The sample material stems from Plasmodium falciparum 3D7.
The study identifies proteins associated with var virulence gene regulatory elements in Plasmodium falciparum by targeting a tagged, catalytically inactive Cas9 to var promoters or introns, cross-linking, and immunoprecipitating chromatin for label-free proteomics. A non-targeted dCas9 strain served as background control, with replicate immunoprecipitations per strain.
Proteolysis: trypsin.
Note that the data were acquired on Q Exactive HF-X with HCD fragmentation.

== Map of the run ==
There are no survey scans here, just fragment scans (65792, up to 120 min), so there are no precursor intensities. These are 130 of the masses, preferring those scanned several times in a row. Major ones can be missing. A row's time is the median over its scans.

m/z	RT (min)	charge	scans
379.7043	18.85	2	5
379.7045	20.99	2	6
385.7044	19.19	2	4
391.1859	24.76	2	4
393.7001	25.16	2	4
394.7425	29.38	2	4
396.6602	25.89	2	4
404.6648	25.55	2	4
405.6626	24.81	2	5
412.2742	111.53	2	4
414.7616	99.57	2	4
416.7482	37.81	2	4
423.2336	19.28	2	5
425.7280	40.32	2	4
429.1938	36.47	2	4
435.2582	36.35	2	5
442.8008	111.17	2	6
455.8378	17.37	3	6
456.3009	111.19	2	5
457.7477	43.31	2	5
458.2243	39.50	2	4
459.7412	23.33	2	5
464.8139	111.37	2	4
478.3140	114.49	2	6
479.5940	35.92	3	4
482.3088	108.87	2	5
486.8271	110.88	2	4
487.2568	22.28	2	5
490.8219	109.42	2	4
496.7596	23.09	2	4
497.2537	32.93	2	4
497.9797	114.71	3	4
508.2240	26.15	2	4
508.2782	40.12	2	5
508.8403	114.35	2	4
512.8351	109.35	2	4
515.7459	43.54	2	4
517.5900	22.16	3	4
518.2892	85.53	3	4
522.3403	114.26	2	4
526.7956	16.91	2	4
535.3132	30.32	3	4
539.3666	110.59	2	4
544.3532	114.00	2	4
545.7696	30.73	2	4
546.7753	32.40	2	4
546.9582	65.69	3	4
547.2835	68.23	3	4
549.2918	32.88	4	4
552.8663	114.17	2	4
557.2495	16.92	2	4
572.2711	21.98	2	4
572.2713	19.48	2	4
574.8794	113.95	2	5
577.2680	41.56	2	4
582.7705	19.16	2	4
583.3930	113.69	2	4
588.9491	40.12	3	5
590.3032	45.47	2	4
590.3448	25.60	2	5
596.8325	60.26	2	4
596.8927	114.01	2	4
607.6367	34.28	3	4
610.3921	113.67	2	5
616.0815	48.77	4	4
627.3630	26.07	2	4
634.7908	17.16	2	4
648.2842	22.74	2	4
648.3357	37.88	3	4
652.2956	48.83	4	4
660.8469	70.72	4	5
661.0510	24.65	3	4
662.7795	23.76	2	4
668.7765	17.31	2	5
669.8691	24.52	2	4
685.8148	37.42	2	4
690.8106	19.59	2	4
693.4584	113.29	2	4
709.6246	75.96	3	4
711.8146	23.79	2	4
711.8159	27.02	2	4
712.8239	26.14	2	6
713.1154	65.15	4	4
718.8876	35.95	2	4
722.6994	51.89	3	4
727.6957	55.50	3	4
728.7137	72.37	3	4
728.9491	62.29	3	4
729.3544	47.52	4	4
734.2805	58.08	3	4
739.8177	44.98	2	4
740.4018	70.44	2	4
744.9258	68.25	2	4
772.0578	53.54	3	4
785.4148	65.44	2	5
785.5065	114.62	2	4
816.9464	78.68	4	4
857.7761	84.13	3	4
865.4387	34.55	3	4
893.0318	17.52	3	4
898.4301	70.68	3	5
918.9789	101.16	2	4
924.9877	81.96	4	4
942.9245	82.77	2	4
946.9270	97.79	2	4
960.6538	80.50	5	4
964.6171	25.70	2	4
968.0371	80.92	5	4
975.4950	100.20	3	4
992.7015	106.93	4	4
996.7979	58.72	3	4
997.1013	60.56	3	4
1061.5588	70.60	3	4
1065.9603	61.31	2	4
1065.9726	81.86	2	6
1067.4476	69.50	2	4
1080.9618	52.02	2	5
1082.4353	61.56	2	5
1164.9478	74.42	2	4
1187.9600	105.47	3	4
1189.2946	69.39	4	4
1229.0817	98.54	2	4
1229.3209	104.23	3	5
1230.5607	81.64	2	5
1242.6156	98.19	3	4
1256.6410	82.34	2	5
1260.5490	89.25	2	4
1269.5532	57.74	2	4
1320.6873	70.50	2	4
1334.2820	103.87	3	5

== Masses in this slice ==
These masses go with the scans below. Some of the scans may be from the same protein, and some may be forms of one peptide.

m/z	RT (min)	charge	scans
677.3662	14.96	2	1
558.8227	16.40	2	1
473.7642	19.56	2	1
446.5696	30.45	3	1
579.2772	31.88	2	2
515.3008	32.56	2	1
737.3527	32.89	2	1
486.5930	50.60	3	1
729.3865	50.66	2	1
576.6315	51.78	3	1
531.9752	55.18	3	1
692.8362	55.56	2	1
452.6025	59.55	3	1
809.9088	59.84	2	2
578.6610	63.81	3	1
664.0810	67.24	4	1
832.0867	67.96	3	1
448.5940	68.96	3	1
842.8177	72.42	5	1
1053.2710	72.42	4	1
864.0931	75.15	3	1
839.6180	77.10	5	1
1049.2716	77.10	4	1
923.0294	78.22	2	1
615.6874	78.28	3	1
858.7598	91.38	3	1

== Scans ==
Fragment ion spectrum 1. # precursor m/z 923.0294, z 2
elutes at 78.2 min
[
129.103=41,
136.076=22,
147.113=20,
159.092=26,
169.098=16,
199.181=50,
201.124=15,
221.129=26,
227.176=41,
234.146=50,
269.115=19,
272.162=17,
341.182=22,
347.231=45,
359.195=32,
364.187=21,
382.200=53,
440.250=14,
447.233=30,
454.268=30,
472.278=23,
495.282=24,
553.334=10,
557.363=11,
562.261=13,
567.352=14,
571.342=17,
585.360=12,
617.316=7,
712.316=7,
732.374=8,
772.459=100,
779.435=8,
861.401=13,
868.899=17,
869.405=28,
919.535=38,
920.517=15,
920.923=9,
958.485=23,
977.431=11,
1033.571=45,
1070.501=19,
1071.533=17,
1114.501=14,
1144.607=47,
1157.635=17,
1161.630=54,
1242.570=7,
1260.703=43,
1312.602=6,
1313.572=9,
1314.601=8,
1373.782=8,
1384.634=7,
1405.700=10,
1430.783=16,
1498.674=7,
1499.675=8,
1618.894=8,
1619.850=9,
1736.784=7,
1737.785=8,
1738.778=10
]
Proposed peptide: LLSTGLVQNFPNTIISK, probability 0.99
From: Merozoite surface protein 1 (MSP1, Q8I0U8)
Interpreted peaks: 129.103 [y(1)-H2O], 147.113 [y(1)], 199.181 [a(2)], 201.124 [internal LS], 227.176 [b(2)], 234.146 [y(2)], 272.162 [internal TGL], 347.231 [y(3)], 359.195 [internal LSTG], 454.268 [b(5)-H2O], 472.278 [b(5)], 557.363 [a(6)], 567.352 [b(6)-H2O], 585.360 [b(6)], 772.459 [y(7)], 919.535 [y(8)], 1033.571 [y(9)], 1144.607 [y(10)-NH3], 1161.630 [y(10)], 1260.703 [y(11)], 1373.782 [y(12)], 1618.894 [y(15)]

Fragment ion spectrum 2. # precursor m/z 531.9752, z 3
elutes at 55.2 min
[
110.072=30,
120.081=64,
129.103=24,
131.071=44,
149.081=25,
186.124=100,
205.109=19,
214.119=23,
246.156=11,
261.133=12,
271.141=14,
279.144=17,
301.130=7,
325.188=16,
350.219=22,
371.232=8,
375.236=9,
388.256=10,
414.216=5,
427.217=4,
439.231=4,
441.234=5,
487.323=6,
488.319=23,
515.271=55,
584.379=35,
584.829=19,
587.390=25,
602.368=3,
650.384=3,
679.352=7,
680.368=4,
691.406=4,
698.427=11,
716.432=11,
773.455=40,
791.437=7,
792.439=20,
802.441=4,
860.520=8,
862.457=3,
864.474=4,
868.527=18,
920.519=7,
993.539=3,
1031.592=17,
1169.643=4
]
Proposed peptide: NVVIHYGINPVQLK, probability 0.99
From: Uncharacterized protein (PF3D7_0813400, C0H4U5)
Interpreted peaks: 110.072 [immonium H], 129.103 [y(1)-H2O], 186.124 [a(2)], 214.119 [b(2)], 325.188 [internal INP], 350.219 [internal VIH], 371.232 [y(3)-NH3], 388.256 [y(3)], 414.216 [internal IHY], 439.231 [internal NPVQ], 487.323 [y(4)], 584.379 [y(5)], 584.829 [y(10)++], 698.427 [y(6)], 868.527 [y(8)], 1031.592 [y(9)]

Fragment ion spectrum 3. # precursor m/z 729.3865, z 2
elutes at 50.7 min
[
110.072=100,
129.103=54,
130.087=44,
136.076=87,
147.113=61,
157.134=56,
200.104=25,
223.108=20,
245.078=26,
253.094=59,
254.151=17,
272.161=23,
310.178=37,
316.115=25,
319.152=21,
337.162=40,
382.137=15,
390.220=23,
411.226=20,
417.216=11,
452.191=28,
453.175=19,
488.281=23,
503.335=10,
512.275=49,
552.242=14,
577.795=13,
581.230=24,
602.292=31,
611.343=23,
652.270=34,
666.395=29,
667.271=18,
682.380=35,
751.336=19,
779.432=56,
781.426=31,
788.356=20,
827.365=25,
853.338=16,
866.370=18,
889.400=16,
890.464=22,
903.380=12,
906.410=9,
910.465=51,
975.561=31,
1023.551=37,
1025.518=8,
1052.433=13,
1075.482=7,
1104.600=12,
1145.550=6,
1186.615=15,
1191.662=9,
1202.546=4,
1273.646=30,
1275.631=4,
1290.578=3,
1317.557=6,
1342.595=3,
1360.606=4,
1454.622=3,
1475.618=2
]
Proposed peptide: ALSYLEDYSLRK, probability 0.99
From: Merozoite surface protein 1 (MSP1, Q8I0U8)
Interpreted peaks: 129.103 [y(1)-H2O], 130.087 [y(1)-NH3], 136.076 [immonium Y], 147.113 [y(1)], 157.134 [a(2)], 254.151 [b(3)-H2O], 272.161 [b(3)], 417.216 [b(4)-H2O], 503.335 [y(4)], 512.275 [y(8)++], 666.395 [y(5)], 781.426 [y(6)], 910.465 [y(7)], 1023.551 [y(8)], 1186.615 [y(9)], 1273.646 [y(10)]

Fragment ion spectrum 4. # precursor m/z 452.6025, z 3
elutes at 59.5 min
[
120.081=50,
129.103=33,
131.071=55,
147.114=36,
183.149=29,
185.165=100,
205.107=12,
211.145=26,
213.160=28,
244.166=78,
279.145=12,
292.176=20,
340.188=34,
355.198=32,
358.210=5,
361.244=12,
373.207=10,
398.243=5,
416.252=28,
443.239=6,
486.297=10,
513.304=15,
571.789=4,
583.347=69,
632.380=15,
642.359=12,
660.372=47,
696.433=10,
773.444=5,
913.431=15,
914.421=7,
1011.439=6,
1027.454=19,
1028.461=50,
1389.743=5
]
Proposed peptide: KSSLPFLPIEPK, probability 0.99
From: Uncharacterized protein (PF3D7_0813400, C0H4U5)
Interpreted peaks: 120.081 [immonium F], 129.103 [y(1)-H2O], 147.114 [y(1)], 183.149 [internal LP-CO], 211.145 [internal LP], 244.166 [y(2)], 292.176 [y(5)++], 340.188 [internal PIE], 355.198 [y(3)-H2O], 373.207 [y(3)], 398.243 [b(4)-H2O], 416.252 [b(4)], 486.297 [y(4)], 513.304 [b(5)], 583.347 [y(5)], 632.380 [a(6)], 642.359 [b(6)-H2O], 660.372 [b(6)], 696.433 [y(6)], 773.444 [b(7)]

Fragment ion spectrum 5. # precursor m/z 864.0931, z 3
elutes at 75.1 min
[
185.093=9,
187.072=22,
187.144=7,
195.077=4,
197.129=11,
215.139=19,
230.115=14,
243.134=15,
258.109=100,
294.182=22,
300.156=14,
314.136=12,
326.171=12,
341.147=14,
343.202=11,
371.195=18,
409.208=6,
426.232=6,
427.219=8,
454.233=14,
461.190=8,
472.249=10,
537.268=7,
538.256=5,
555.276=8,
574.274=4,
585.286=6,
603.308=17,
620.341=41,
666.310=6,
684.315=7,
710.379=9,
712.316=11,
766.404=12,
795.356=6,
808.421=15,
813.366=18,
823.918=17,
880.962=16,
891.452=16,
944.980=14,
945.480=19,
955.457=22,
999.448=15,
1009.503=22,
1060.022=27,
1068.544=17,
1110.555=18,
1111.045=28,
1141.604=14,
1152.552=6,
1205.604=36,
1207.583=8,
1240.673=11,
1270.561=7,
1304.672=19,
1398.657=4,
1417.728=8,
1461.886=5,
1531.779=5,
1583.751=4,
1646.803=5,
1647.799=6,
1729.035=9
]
Proposed peptide: AGELTTEEIDNIVHIM[Oxidation]STPTQFK, probability 0.99
From: 40S ribosomal protein S18, putative (PF3D7_1126200, Q8IIA2)
Interpreted peaks: 187.072 [internal GE], 187.144 [internal LT-CO], 197.129 [internal LT-H2O], 215.139 [internal LT], 230.115 [a(3)], 243.134 [internal EL], 258.109 [b(3)], 294.182 [y(2)], 300.156 [internal GEL], 343.202 [a(4)], 371.195 [b(4)], 454.233 [b(5)-H2O], 461.190 [internal TTEE], 555.276 [b(6)-H2O], 603.308 [y(10)++], 620.341 [y(5)], 684.315 [b(7)-H2O], 766.404 [y(13)++], 808.421 [y(7)], 813.366 [b(8)-H2O], 823.918 [y(14)++], 944.980 [y(16)++], 945.480 [y(16)++ isotope], 955.457 [y(8)], 1009.503 [y(17)++], 1060.022 [y(18)++], 1068.544 [y(9)], 1110.555 [y(19)++], 1141.604 [y(10)-CH4SO], 1205.604 [y(10)], 1240.673 [y(11)-CH4SO], 1304.672 [y(11)]

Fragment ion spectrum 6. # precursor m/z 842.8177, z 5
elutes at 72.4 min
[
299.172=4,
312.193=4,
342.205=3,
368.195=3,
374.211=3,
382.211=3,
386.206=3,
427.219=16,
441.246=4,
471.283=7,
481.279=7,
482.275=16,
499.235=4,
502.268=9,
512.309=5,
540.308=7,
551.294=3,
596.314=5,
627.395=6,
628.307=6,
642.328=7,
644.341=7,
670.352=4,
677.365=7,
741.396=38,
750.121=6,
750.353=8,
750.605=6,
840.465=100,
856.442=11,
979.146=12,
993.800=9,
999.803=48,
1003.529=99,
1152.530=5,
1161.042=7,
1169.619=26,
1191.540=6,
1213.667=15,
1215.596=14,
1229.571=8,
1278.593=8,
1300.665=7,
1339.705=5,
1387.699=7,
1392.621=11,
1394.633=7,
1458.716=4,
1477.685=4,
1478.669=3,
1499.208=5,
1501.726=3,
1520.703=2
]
Proposed peptide: VPYPNGIVYPLPLTDIHNSLAADNDKNSYGDLM[Oxidation]NPHTK, probability 0.90
From: Merozoite surface protein 1 (MSP1, Q8I0U8)
Interpreted peaks: 312.193 [internal PLT], 368.195 [y(3)-NH3], 374.211 [internal YPL], 382.211 [internal PNGI], 386.206 [internal NSLA], 427.219 [internal PLTD], 481.279 [internal PNGIV], 482.275 [y(4)], 540.308 [internal PLTDI], 596.314 [y(5)], 628.307 [b(6)], 642.328 [internal PYPNGI], 644.341 [internal PNGIVY], 677.365 [internal PLTDIH], 741.396 [b(7)], 840.465 [b(8)], 856.442 [y(7)], 999.803 [y(27)+++], 1003.529 [b(9)], 1152.530 [y(21)-NH3++], 1161.042 [y(21)++], 1191.540 [y(10)], 1213.667 [b(11)], 1229.571 [y(22)++], 1278.593 [y(11)], 1392.621 [y(12)], 1499.208 [y(27)++], 1501.726 [b(28)-NH3++], 1520.703 [y(13)]

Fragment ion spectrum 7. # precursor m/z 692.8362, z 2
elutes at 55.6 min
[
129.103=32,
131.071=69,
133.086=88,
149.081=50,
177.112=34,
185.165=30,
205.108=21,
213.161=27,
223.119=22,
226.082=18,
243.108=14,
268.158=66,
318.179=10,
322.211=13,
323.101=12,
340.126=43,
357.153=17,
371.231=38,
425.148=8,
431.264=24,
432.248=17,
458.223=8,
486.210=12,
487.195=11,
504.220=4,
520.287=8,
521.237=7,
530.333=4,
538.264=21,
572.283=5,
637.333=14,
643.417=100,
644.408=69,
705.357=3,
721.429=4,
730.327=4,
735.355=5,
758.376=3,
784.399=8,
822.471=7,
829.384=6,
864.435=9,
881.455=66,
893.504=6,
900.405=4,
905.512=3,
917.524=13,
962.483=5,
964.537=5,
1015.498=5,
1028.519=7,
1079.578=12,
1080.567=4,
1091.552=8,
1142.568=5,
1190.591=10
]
Proposed peptide: QNNFPFVNNYK, probability 0.99
From: Uncharacterized protein (PF3D7_0813400, C0H4U5)
Interpreted peaks: 129.103 [y(1)-H2O], 226.082 [b(2)-NH3], 243.108 [b(2)], 340.126 [b(3)-NH3], 357.153 [b(3)], 486.210 [b(4)-H2O], 487.195 [b(4)-NH3], 504.220 [b(4)], 521.237 [y(4)-NH3], 538.264 [y(4)], 572.283 [internal PFVNN], 637.333 [y(5)], 730.327 [b(6)-H2O], 784.399 [y(6)], 864.435 [y(7)-NH3], 881.455 [y(7)], 1028.519 [y(8)], 1142.568 [y(9)]

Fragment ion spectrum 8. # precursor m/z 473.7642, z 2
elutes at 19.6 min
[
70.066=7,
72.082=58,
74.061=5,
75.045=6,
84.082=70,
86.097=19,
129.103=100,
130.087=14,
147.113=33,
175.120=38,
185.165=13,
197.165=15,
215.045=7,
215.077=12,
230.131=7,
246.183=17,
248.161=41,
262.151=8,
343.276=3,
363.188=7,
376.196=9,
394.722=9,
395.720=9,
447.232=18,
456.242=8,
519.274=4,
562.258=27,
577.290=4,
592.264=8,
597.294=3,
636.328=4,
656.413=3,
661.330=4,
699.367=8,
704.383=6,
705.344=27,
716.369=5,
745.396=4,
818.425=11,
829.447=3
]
Proposed peptide: KLINDDTK, probability 0.99
From: Merozoite surface protein 1 (MSP1, Q8I0U8)
Interpreted peaks: 74.061 [immonium T], 84.082 [immonium K-NH3], 86.097 [immonium L/I], 129.103 [y(1)-H2O], 130.087 [y(1)-NH3], 147.113 [y(1)], 248.161 [y(2)], 363.188 [y(3)], 592.264 [y(5)], 699.367 [b(6)], 705.344 [y(6)], 818.425 [y(7)]

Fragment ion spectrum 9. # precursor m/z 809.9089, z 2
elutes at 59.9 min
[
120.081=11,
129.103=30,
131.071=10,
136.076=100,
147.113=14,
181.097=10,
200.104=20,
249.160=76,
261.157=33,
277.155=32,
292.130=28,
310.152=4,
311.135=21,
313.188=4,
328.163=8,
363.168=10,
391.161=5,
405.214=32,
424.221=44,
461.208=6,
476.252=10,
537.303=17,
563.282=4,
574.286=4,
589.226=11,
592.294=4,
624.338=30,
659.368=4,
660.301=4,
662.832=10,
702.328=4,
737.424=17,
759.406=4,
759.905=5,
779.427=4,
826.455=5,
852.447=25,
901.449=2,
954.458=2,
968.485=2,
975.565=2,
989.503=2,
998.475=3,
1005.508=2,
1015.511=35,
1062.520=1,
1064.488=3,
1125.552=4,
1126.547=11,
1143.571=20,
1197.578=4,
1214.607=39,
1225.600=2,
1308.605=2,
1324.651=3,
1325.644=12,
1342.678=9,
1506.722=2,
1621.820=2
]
Proposed peptide: LYQAQYDLSIYNK, probability 0.99
From: Merozoite surface protein 1 (MSP1, Q8I0U8)
Interpreted peaks: 129.103 [y(1)-H2O], 136.076 [immonium Y], 147.113 [y(1)], 200.104 [internal QA], 249.160 [a(2)], 261.157 [y(2)], 277.155 [b(2)], 292.130 [internal YQ], 328.163 [internal QAQ], 363.168 [internal YQA], 405.214 [b(3)], 424.221 [y(3)], 476.252 [b(4)], 537.303 [y(4)], 563.282 [y(9)-H2O++], 624.338 [y(5)], 662.832 [y(11)-H2O++], 737.424 [y(6)], 852.447 [y(7)], 1015.511 [y(8)], 1125.552 [y(9)-H2O], 1126.547 [y(9)-NH3], 1143.571 [y(9)], 1197.578 [y(10)-NH3], 1214.607 [y(10)], 1324.651 [y(11)-H2O], 1325.644 [y(11)-NH3], 1342.678 [y(11)]

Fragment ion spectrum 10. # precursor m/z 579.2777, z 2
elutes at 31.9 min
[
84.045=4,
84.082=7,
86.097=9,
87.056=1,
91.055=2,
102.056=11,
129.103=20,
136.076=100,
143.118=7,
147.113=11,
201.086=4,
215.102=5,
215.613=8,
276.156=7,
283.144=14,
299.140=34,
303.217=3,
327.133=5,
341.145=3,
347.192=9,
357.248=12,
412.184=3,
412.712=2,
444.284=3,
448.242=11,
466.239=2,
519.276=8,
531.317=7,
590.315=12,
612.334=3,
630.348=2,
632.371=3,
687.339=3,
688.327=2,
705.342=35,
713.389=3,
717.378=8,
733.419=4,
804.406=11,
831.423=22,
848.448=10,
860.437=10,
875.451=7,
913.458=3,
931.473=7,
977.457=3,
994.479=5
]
Proposed peptide: YYNGESSPLK, probability 0.99
From: Merozoite surface protein 1 (MSP1, Q8I0U8)
Interpreted peaks: 84.045 [immonium E-H2O], 84.082 [immonium K-NH3], 86.097 [immonium L/I], 87.056 [immonium N], 102.056 [immonium E], 129.103 [y(1)-H2O], 136.076 [immonium Y], 147.113 [y(1)], 299.140 [a(2)], 327.133 [b(2)], 357.248 [y(3)], 444.284 [y(4)], 531.317 [y(5)], 717.378 [y(7)], 831.423 [y(8)], 977.457 [y(9)-NH3], 994.479 [y(9)]

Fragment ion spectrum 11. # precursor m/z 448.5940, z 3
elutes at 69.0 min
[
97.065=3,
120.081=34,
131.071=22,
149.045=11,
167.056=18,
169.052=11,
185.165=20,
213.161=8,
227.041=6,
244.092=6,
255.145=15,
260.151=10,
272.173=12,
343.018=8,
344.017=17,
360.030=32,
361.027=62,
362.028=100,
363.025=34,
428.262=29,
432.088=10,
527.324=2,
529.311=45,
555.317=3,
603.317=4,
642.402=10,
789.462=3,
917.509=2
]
Proposed peptide: VIVDGAFITGVPR, probability 0.99
From: 60S ribosomal protein L14, putative (PF3D7_1431700, Q8ILE8)
Interpreted peaks: 120.081 [immonium F], 185.165 [a(2)], 213.161 [b(2)], 244.092 [internal DGA], 255.145 [y(2)-NH3], 272.173 [y(2)], 428.262 [y(4)], 527.324 [a(6)], 529.311 [y(5)], 555.317 [b(6)], 642.402 [y(6)], 789.462 [y(7)]

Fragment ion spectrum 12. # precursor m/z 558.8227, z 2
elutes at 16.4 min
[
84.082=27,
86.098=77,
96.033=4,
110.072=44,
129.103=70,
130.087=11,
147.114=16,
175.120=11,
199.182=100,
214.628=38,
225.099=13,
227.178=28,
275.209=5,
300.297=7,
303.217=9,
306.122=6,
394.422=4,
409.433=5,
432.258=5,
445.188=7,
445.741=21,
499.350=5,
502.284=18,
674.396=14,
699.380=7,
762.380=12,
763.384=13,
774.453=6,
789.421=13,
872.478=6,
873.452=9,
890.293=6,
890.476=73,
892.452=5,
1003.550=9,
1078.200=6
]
Proposed peptide: IITDNKERK, probability 0.99
From: Merozoite surface protein 1 (MSP1, Q8I0U8)
Interpreted peaks: 84.082 [immonium K-NH3], 86.098 [immonium L/I], 129.103 [y(1)-H2O], 130.087 [y(1)-NH3], 147.114 [y(1)], 199.182 [a(2)], 227.178 [b(2)], 303.217 [y(2)], 432.258 [y(3)], 445.741 [y(7)++], 502.284 [y(8)++], 674.396 [y(5)], 789.421 [y(6)], 872.478 [y(7)-H2O], 873.452 [y(7)-NH3], 890.476 [y(7)], 1003.550 [y(8)]

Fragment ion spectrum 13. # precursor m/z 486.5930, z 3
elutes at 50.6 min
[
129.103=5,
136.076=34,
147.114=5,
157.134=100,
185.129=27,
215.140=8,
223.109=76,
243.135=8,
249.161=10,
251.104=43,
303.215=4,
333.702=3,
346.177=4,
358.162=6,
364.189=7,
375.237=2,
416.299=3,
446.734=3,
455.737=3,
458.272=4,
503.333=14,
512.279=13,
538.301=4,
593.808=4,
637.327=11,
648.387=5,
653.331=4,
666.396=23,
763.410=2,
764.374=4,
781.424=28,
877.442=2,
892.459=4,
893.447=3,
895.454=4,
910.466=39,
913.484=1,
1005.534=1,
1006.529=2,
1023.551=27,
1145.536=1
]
Same neutral mass as scan 3, in a different charge state and at about the same time. The peaks in common include that scan's y(1), y(4), y(5), y(6), y(7), y(8) and y(8)++.
Proposed peptide: ALSYLEDYSLRK, probability 0.99
From: Merozoite surface protein 1 (MSP1, Q8I0U8)
Interpreted peaks: 129.103 [y(1)-H2O], 136.076 [immonium Y], 147.114 [y(1)], 157.134 [a(2)], 185.129 [b(2)], 215.140 [internal LE-CO], 223.109 [internal SY-CO], 243.135 [internal LE], 251.104 [internal SY], 303.215 [y(2)], 333.702 [y(5)++], 346.177 [internal LSY-H2O], 358.162 [internal LED], 364.189 [internal LSY], 416.299 [y(3)], 446.734 [y(7)-H2O++], 455.737 [y(7)++], 503.333 [y(4)], 512.279 [y(8)++], 593.808 [y(9)++], 637.327 [y(10)++], 648.387 [y(5)-H2O], 666.396 [y(5)], 763.410 [y(6)-H2O], 781.424 [y(6)], 892.459 [y(7)-H2O], 893.447 [y(7)-NH3], 910.466 [y(7)], 1005.534 [y(8)-H2O], 1006.529 [y(8)-NH3], 1023.551 [y(8)]

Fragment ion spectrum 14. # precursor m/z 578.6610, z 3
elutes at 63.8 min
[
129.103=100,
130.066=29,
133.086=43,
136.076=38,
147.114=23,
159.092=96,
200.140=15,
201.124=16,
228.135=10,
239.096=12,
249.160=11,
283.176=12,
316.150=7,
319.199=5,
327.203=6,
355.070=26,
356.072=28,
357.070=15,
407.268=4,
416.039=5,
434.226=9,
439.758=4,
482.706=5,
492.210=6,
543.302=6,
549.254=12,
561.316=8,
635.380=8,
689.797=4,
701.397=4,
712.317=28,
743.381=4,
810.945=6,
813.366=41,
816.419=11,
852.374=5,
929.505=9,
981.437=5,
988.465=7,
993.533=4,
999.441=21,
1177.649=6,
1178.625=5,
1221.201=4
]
Proposed peptide: LSDLKAIDDKIDLFK, probability 0.90
From: Merozoite surface protein 1 (MSP1, Q8I0U8)
Interpreted peaks: 129.103 [y(1)-H2O], 147.114 [y(1)], 201.124 [b(2)], 316.150 [b(3)], 407.268 [y(3)], 439.758 [y(7)++], 635.380 [y(5)], 701.397 [y(12)-NH3++], 810.945 [y(14)++], 993.533 [y(8)], 1177.649 [y(10)]

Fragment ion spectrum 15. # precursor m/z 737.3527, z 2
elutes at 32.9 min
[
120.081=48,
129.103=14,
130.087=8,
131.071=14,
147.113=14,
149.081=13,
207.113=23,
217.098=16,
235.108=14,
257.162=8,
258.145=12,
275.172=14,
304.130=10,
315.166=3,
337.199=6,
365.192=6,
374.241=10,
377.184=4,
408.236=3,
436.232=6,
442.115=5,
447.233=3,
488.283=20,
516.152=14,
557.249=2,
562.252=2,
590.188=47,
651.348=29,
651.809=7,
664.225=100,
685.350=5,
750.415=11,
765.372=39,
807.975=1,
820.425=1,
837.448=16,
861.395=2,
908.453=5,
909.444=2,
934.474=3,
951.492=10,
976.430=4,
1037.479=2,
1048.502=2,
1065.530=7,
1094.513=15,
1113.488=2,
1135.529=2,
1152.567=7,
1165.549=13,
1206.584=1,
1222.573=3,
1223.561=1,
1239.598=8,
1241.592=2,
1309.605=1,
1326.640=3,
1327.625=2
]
Proposed peptide: FSSSNNSVYNVQK, probability 0.99
From: Merozoite surface protein 1 (MSP1, Q8I0U8)
Interpreted peaks: 120.081 [immonium F], 129.103 [y(1)-H2O], 130.087 [y(1)-NH3], 147.113 [y(1)], 207.113 [a(2)], 217.098 [b(2)-H2O], 235.108 [b(2)], 257.162 [y(2)-H2O], 258.145 [y(2)-NH3], 275.172 [y(2)], 304.130 [b(3)-H2O], 374.241 [y(3)], 377.184 [internal VYN], 488.283 [y(4)], 651.348 [y(5)], 750.415 [y(6)], 820.425 [y(7)-NH3], 837.448 [y(7)], 951.492 [y(8)], 1048.502 [y(9)-NH3], 1065.530 [y(9)], 1152.567 [y(10)], 1222.573 [y(11)-NH3], 1239.598 [y(11)], 1326.640 [y(12)]

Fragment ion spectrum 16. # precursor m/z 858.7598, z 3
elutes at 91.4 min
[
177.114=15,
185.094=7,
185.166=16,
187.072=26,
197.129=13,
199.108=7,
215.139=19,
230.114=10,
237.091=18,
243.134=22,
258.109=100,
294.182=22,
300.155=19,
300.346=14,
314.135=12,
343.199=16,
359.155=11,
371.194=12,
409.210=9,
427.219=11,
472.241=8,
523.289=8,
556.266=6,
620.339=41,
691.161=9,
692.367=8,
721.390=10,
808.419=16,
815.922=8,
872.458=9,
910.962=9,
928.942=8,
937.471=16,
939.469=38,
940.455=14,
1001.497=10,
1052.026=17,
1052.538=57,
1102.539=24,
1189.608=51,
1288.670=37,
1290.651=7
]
Against scan 5, this peptide measures about 16.00 Da lighter. Recurring here: scan 5's b(3), b(4), y(2), y(5) and y(7). Moved by the same mass, divided by the ion's charge: that scan's y(8) to 939.469, y(9) to 1052.538, y(10) to 1189.608, y(11) to 1288.670, y(14)++ to 815.922.
Proposed peptide: AGELTTEEIDNIVHIMSTPTQFK, probability 0.99
From: 40S ribosomal protein S18, putative (PF3D7_1126200, Q8IIA2)
Interpreted peaks: 187.072 [internal GE], 197.129 [internal LT-H2O], 199.108 [internal TP], 215.139 [internal LT], 230.114 [a(3)], 243.134 [internal EL], 258.109 [b(3)], 294.182 [y(2)], 300.155 [internal GEL], 343.199 [a(4)], 371.194 [b(4)], 472.241 [b(5)], 523.289 [y(4)], 620.339 [y(5)], 692.367 [y(12)-H2O++], 721.390 [y(6)], 808.419 [y(7)], 815.922 [y(14)++], 872.458 [y(15)++], 939.469 [y(8)], 1001.497 [y(17)++], 1052.026 [y(18)++], 1052.538 [y(9)], 1102.539 [y(19)++], 1189.608 [y(10)], 1288.670 [y(11)]

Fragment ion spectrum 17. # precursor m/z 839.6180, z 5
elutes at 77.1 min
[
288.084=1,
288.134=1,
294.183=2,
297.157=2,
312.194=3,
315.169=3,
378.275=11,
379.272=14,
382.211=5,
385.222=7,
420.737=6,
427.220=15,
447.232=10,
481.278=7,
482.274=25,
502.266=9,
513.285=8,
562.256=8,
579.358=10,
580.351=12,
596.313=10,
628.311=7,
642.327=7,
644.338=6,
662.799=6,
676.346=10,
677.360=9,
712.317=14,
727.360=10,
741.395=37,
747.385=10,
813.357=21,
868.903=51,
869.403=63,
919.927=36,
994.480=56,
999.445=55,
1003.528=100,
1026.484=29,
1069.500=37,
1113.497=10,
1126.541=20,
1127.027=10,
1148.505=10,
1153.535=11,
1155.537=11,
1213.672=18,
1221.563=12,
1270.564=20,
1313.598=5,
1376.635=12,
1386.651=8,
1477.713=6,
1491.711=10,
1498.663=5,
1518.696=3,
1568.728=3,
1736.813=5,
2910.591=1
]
Relative to scan 6, the neutral mass is about 16.00 Da lighter. Recurring here: that scan's b(6), b(7), b(9), b(11), y(4) and y(5). Moved by the same mass, divided by the ion's charge: scan 6's y(12) to 1376.635, y(22)++ to 1221.563, y(27)+++ to 994.480.
Proposed peptide: VPYPNGIVYPLPLTDIHNSLAADNDKNSYGDLMNPHTK, probability 0.90
From: Merozoite surface protein 1 (MSP1, Q8I0U8)
Interpreted peaks: 294.183 [internal PLT-H2O], 297.157 [internal NSL-H2O], 312.194 [internal PLT], 315.169 [internal NSL], 382.211 [internal PNGI], 385.222 [y(3)], 427.220 [internal PLTD], 481.278 [internal PNGIV], 482.274 [y(4)], 596.313 [y(5)], 628.311 [b(6)], 642.327 [internal PYPNGI], 644.338 [internal PNGIVY], 677.360 [internal PLTDIH], 727.360 [y(6)], 741.395 [b(7)], 994.480 [y(27)+++], 1003.528 [b(9)], 1213.672 [b(11)], 1221.563 [y(22)++], 1376.635 [y(12)]

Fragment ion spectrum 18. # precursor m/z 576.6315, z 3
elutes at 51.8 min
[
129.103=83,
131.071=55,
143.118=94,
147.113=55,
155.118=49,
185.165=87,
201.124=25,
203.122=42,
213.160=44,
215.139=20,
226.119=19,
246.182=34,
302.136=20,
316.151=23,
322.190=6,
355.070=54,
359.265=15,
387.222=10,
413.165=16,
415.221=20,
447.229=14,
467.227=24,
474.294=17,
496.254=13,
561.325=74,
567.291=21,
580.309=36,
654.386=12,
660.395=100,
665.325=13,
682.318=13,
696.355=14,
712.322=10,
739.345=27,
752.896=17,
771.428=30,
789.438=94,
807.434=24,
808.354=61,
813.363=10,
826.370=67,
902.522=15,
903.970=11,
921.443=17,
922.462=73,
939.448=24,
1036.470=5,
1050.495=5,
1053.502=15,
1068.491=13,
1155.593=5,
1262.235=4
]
Proposed peptide: GLTHSAN[Deamidated]GSLEVSDIVK, probability 0.99
From: Merozoite surface protein 1 (MSP1, Q8I0U8)
Interpreted peaks: 129.103 [y(1)-H2O], 143.118 [a(2)], 147.113 [y(1)], 185.165 [internal IV-CO], 201.124 [internal SL], 213.160 [internal IV], 215.139 [internal LT], 246.182 [y(2)], 302.136 [internal VSD], 316.151 [internal EVS], 322.190 [y(6)-NH3++], 359.265 [y(3)], 415.221 [internal VSDI], 474.294 [y(4)], 496.254 [b(5)], 561.325 [y(5)], 567.291 [b(6)], 660.395 [y(6)], 682.318 [b(7)], 739.345 [b(8)], 771.428 [y(7)-H2O], 789.438 [y(7)], 808.354 [b(9)-H2O], 826.370 [b(9)], 902.522 [y(8)], 921.443 [b(10)-H2O], 939.448 [b(10)], 1050.495 [b(11)-H2O], 1068.491 [b(11)]

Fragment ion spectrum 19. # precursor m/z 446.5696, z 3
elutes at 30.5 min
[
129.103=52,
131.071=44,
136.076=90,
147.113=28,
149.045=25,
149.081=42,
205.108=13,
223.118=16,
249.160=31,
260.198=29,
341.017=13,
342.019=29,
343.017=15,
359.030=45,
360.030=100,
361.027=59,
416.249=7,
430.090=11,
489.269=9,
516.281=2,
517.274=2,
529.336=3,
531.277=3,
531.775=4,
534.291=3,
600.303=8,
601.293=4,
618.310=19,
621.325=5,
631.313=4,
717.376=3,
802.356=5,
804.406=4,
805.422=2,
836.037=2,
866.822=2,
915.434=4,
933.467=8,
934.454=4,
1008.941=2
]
Proposed peptide: YIKESVENDIK, probability 0.99
From: Merozoite surface protein 1 (MSP1, Q8I0U8)
Interpreted peaks: 129.103 [y(1)-H2O], 136.076 [immonium Y], 147.113 [y(1)], 249.160 [a(2)], 260.198 [y(2)], 489.269 [y(4)], 516.281 [b(4)-H2O], 517.274 [b(4)-NH3], 531.277 [y(9)++], 534.291 [b(4)], 600.303 [y(5)-H2O], 601.293 [y(5)-NH3], 618.310 [y(5)], 621.325 [b(5)], 717.376 [y(6)], 804.406 [y(7)], 915.434 [y(8)-H2O], 933.467 [y(8)]

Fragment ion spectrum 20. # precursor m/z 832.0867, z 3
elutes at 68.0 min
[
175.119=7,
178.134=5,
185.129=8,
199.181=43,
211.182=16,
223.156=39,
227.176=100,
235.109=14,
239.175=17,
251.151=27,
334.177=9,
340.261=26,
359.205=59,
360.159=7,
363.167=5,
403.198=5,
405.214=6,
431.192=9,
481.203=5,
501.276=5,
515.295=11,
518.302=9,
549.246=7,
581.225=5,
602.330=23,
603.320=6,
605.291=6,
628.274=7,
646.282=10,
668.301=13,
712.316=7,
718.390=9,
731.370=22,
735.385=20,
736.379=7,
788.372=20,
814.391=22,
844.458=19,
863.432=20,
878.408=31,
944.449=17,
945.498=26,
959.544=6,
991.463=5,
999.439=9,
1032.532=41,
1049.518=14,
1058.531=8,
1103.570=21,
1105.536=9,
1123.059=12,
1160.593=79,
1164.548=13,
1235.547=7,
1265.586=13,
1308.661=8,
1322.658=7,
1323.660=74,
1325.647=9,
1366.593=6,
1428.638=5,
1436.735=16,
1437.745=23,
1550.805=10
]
Proposed peptide: HISSNEYIIEDSFKLLNSEQK, probability 0.90
From: Merozoite surface protein 1 (MSP1, Q8I0U8)
Interpreted peaks: 223.156 [a(2)], 251.151 [b(2)], 605.291 [y(5)], 668.301 [b(6)], 944.449 [b(8)], 945.498 [b(16)++], 959.544 [y(8)], 1308.661 [y(11)], 1437.745 [y(12)], 1550.805 [y(13)]

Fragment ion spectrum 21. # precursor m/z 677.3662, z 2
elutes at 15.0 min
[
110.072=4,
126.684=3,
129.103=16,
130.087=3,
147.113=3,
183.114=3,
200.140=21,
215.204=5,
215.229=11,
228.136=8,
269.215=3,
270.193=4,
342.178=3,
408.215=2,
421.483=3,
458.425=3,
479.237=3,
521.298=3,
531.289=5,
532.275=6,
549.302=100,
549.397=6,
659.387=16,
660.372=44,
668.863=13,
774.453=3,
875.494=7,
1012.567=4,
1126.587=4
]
Proposed peptide: NINHTKEQNKK, probability 0.99
From: Merozoite surface protein 1 (MSP1, Q8I0U8)
Interpreted peaks: 110.072 [immonium H], 129.103 [y(1)-H2O], 130.087 [y(1)-NH3], 147.113 [y(1)], 200.140 [a(2)], 228.136 [b(2)], 342.178 [b(3)], 479.237 [b(4)], 668.863 [precursor-NH3++], 774.453 [y(6)], 875.494 [y(7)], 1012.567 [y(8)], 1126.587 [y(9)]

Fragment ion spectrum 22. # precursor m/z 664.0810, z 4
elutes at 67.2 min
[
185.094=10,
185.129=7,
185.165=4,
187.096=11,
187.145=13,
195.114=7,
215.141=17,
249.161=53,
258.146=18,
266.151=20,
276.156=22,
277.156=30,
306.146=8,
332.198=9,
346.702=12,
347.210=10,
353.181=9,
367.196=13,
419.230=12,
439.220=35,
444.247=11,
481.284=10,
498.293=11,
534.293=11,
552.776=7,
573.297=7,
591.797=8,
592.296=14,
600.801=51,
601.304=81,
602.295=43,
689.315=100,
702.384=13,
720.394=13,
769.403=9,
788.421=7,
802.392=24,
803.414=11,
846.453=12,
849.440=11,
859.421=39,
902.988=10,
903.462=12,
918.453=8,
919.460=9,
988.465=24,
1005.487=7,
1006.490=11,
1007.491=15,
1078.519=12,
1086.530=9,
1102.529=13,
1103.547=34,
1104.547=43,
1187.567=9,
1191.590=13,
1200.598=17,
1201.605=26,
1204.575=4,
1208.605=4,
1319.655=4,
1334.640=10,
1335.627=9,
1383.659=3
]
Proposed peptide: YIKESVENDIKFAQEGISYYEK, probability 0.99
From: Merozoite surface protein 1 (MSP1, Q8I0U8)
Interpreted peaks: 249.161 [a(2)], 258.146 [y(2)-H2O], 276.156 [y(2)], 277.156 [b(2)], 347.210 [internal KFA], 439.220 [y(3)], 444.247 [internal KESV], 534.293 [b(4)], 602.295 [y(15)+++], 689.315 [y(5)], 702.384 [b(6)-H2O], 720.394 [b(6)], 769.403 [b(13)++], 788.421 [y(13)++], 802.392 [y(6)], 849.440 [b(7)], 859.421 [y(7)], 988.465 [y(8)], 1078.519 [b(9)], 1187.567 [y(10)], 1191.590 [b(10)], 1334.640 [y(11)]

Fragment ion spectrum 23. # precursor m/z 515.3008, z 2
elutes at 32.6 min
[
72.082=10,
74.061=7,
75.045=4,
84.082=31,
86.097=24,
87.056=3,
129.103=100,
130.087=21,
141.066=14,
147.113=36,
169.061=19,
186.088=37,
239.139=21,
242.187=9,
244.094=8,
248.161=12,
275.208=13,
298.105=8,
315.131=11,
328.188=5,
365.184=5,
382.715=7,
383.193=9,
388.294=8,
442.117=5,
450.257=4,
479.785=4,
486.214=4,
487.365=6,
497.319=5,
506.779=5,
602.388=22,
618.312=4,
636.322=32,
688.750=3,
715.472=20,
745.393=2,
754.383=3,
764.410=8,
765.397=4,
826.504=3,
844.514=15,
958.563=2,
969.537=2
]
Proposed peptide: ANELDVLKK, probability 0.99
From: Merozoite surface protein 1 (MSP1, Q8I0U8)
Interpreted peaks: 72.082 [immonium V], 84.082 [immonium K-NH3], 86.097 [immonium L/I], 87.056 [immonium N], 129.103 [y(1)-H2O], 130.087 [y(1)-NH3], 147.113 [y(1)], 169.061 [b(2)-NH3], 186.088 [b(2)], 242.187 [internal LK], 244.094 [internal NE], 275.208 [y(2)], 298.105 [b(3)-NH3], 315.131 [b(3)], 328.188 [internal LDV], 388.294 [y(3)], 479.785 [y(8)++], 487.365 [y(4)], 602.388 [y(5)], 715.472 [y(6)], 826.504 [y(7)-H2O], 844.514 [y(7)], 958.563 [y(8)]

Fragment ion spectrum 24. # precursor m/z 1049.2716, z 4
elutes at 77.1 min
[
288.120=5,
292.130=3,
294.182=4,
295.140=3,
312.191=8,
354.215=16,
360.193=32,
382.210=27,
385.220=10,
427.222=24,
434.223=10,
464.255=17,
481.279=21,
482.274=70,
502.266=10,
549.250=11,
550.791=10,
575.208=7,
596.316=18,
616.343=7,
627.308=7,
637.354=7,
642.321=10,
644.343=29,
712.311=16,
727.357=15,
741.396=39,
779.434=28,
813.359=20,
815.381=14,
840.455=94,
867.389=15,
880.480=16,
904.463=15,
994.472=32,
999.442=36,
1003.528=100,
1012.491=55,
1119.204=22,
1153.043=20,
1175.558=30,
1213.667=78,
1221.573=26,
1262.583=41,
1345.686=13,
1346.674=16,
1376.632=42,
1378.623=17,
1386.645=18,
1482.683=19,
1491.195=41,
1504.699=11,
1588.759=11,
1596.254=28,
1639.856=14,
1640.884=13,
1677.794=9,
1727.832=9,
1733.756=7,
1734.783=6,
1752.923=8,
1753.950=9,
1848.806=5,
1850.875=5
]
The same neutral mass as scan 17, in a different charge state and at about the same time. Recurring here: that scan's b(11), y(3), y(4), y(5), y(6), y(12), y(22)++ and y(27)+++.
Proposed peptide: VPYPNGIVYPLPLTDIHNSLAADNDKNSYGDLMNPHTK, probability 0.99
From: Merozoite surface protein 1 (MSP1, Q8I0U8)
Interpreted peaks: 294.182 [internal PLT-H2O], 312.191 [internal PLT], 360.193 [b(3)], 382.210 [internal PNGI], 385.220 [y(3)], 427.222 [internal PLTD], 464.255 [y(4)-H2O], 481.279 [internal PNGIV], 482.274 [y(4)], 596.316 [y(5)], 637.354 [internal PLPLTD], 642.321 [internal PYPNGI], 644.343 [internal PNGIVY], 727.357 [y(6)], 741.396 [b(7)], 840.455 [b(8)], 867.389 [y(15)++], 994.472 [y(27)+++], 1003.528 [b(9)], 1012.491 [y(9)], 1153.043 [y(21)++], 1175.558 [y(10)], 1213.667 [b(11)], 1221.573 [y(22)++], 1262.583 [y(11)], 1345.686 [b(25)++], 1376.632 [y(12)], 1482.683 [y(27)-NH3++], 1491.195 [y(27)++], 1504.699 [y(13)], 1596.254 [y(29)++], 1639.856 [b(15)], 1677.794 [b(31)++], 1752.923 [b(16)], 1848.806 [y(16)]

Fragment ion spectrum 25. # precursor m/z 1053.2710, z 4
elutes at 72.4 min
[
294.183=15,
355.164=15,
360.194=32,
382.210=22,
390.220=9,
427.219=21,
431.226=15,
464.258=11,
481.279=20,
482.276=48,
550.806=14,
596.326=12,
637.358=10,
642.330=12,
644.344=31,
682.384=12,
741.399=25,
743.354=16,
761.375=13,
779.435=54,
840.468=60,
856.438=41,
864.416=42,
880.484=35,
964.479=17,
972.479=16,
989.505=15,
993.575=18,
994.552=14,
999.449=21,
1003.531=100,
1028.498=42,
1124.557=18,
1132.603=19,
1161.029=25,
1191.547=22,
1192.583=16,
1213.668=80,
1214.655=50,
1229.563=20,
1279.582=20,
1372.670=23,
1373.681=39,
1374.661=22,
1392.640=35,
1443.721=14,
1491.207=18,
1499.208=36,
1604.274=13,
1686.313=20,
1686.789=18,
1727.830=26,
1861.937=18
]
The same neutral mass as scan 6, at another charge and at about the same time. The peaks in common include that scan's y(4), y(5), y(7), y(10), y(12), y(21)++, y(22)++ and y(27)++.
Proposed peptide: VPYPNGIVYPLPLTDIHNSLAADNDKNSYGDLM[Oxidation]NPHTK, probability 0.90
From: Merozoite surface protein 1 (MSP1, Q8I0U8)
Interpreted peaks: 360.194 [b(3)], 382.210 [internal PNGI], 427.219 [internal PLTD], 464.258 [y(4)-H2O], 481.279 [internal PNGIV], 482.276 [y(4)], 596.326 [y(5)], 637.358 [internal PLPLTD], 642.330 [internal PYPNGI], 644.344 [internal PNGIVY], 741.399 [b(7)], 743.354 [y(6)], 840.468 [b(8)], 856.438 [y(7)], 1003.531 [b(9)], 1028.498 [y(9)], 1161.029 [y(21)++], 1191.547 [y(10)], 1213.668 [b(11)], 1229.563 [y(22)++], 1392.640 [y(12)], 1499.208 [y(27)++], 1604.274 [y(29)++]

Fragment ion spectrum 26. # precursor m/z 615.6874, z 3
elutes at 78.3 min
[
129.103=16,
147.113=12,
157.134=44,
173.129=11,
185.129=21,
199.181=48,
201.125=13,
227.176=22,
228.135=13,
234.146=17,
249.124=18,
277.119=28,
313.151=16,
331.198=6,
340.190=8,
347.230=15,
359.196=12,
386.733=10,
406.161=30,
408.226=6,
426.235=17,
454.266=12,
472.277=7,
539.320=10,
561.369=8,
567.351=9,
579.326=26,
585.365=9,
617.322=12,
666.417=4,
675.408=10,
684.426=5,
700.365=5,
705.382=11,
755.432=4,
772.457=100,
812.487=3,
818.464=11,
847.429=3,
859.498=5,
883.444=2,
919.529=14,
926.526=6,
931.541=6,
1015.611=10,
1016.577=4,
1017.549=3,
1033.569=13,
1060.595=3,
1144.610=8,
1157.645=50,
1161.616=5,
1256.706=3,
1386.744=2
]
Same neutral mass as scan 1, in a different charge state and at about the same time. Shared peaks include that scan's b(6), y(1), y(2), y(3), y(7), y(8), y(9) and y(10).
Proposed peptide: LLSTGLVQNFPNTIISK, probability 0.99
From: Merozoite surface protein 1 (MSP1, Q8I0U8)
Interpreted peaks: 129.103 [y(1)-H2O], 147.113 [y(1)], 173.129 [internal LS-CO], 199.181 [a(2)], 201.125 [internal LS], 227.176 [b(2)], 228.135 [internal VQ], 234.146 [y(2)], 313.151 [internal PNT], 347.230 [y(3)], 359.196 [internal LSTG], 386.733 [y(7)++], 426.235 [internal PNTI], 454.266 [b(5)-H2O], 472.277 [b(5)], 539.320 [internal PNTII], 561.369 [y(5)], 567.351 [b(6)-H2O], 585.365 [b(6)], 666.417 [b(7)-H2O], 675.408 [y(6)], 684.426 [b(7)], 755.432 [y(7)-NH3], 772.457 [y(7)], 812.487 [b(8)], 919.529 [y(8)], 926.526 [b(9)], 1033.569 [y(9)], 1144.610 [y(10)-NH3], 1161.616 [y(10)]

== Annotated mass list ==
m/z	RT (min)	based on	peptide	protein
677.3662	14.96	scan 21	NINHTKEQNKK	MSP1
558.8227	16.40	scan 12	IITDNKERK	MSP1
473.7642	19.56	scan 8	KLINDDTK	MSP1
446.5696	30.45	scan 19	YIKESVENDIK	MSP1
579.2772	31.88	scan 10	YYNGESSPLK	MSP1
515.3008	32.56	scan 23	ANELDVLKK	MSP1
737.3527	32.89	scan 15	FSSSNNSVYNVQK	MSP1
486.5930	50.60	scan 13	ALSYLEDYSLRK	MSP1
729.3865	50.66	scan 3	ALSYLEDYSLRK	MSP1
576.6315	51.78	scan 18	GLTHSAN[Deamidated]GSLEVSDIVK	MSP1
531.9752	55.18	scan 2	NVVIHYGINPVQLK	Uncharacterized protein (C0H4U5)
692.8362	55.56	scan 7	QNNFPFVNNYK	Uncharacterized protein (C0H4U5)
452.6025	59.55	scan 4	KSSLPFLPIEPK	Uncharacterized protein (C0H4U5)
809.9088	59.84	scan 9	LYQAQYDLSIYNK	MSP1
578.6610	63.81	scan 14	LSDLKAIDDKIDLFK	MSP1
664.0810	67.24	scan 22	YIKESVENDIKFAQEGISYYEK	MSP1
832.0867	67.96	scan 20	HISSNEYIIEDSFKLLNSEQK	MSP1
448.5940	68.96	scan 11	VIVDGAFITGVPR	60S ribosomal protein L14, putative (Q8ILE8)
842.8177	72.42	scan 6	VPYPNGIVYPLPLTDIHNSLAADNDKNSYGDLM[Oxidation]NPHTK	MSP1
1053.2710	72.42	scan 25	VPYPNGIVYPLPLTDIHNSLAADNDKNSYGDLM[Oxidation]NPHTK	MSP1
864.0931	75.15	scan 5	AGELTTEEIDNIVHIM[Oxidation]STPTQFK	40S ribosomal protein S18, putative (Q8IIA2)
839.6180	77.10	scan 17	VPYPNGIVYPLPLTDIHNSLAADNDKNSYGDLMNPHTK	MSP1
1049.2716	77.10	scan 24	VPYPNGIVYPLPLTDIHNSLAADNDKNSYGDLMNPHTK	MSP1
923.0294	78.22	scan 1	LLSTGLVQNFPNTIISK	MSP1
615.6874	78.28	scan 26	LLSTGLVQNFPNTIISK	MSP1
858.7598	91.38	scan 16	AGELTTEEIDNIVHIMSTPTQFK	40S ribosomal protein S18, putative (Q8IIA2)

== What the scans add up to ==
- Scans 1, 3, 6, 8, 9, 10, 12, 13, 14, 15, 17, 18, 19, 20, 21, 22, 23, 24, 25 and 26: 15 peptides of Merozoite surface protein 1 (MSP1, Q8I0U8). These scans cover residues 226-234, 293-305, 419-456, 463-471, 487-497, 551-563, 567-578, 620-636, 1144-1153, 1400-1420, 1429-1450, 1542-1556, 1566-1573 and 1580-1596 of its 1720 residues.
- Scans 2, 4 and 7: 3 peptides of Uncharacterized protein (PF3D7_0813400, C0H4U5). These scans cover residues 51-64, 163-174 and 493-503 of its 659 residues.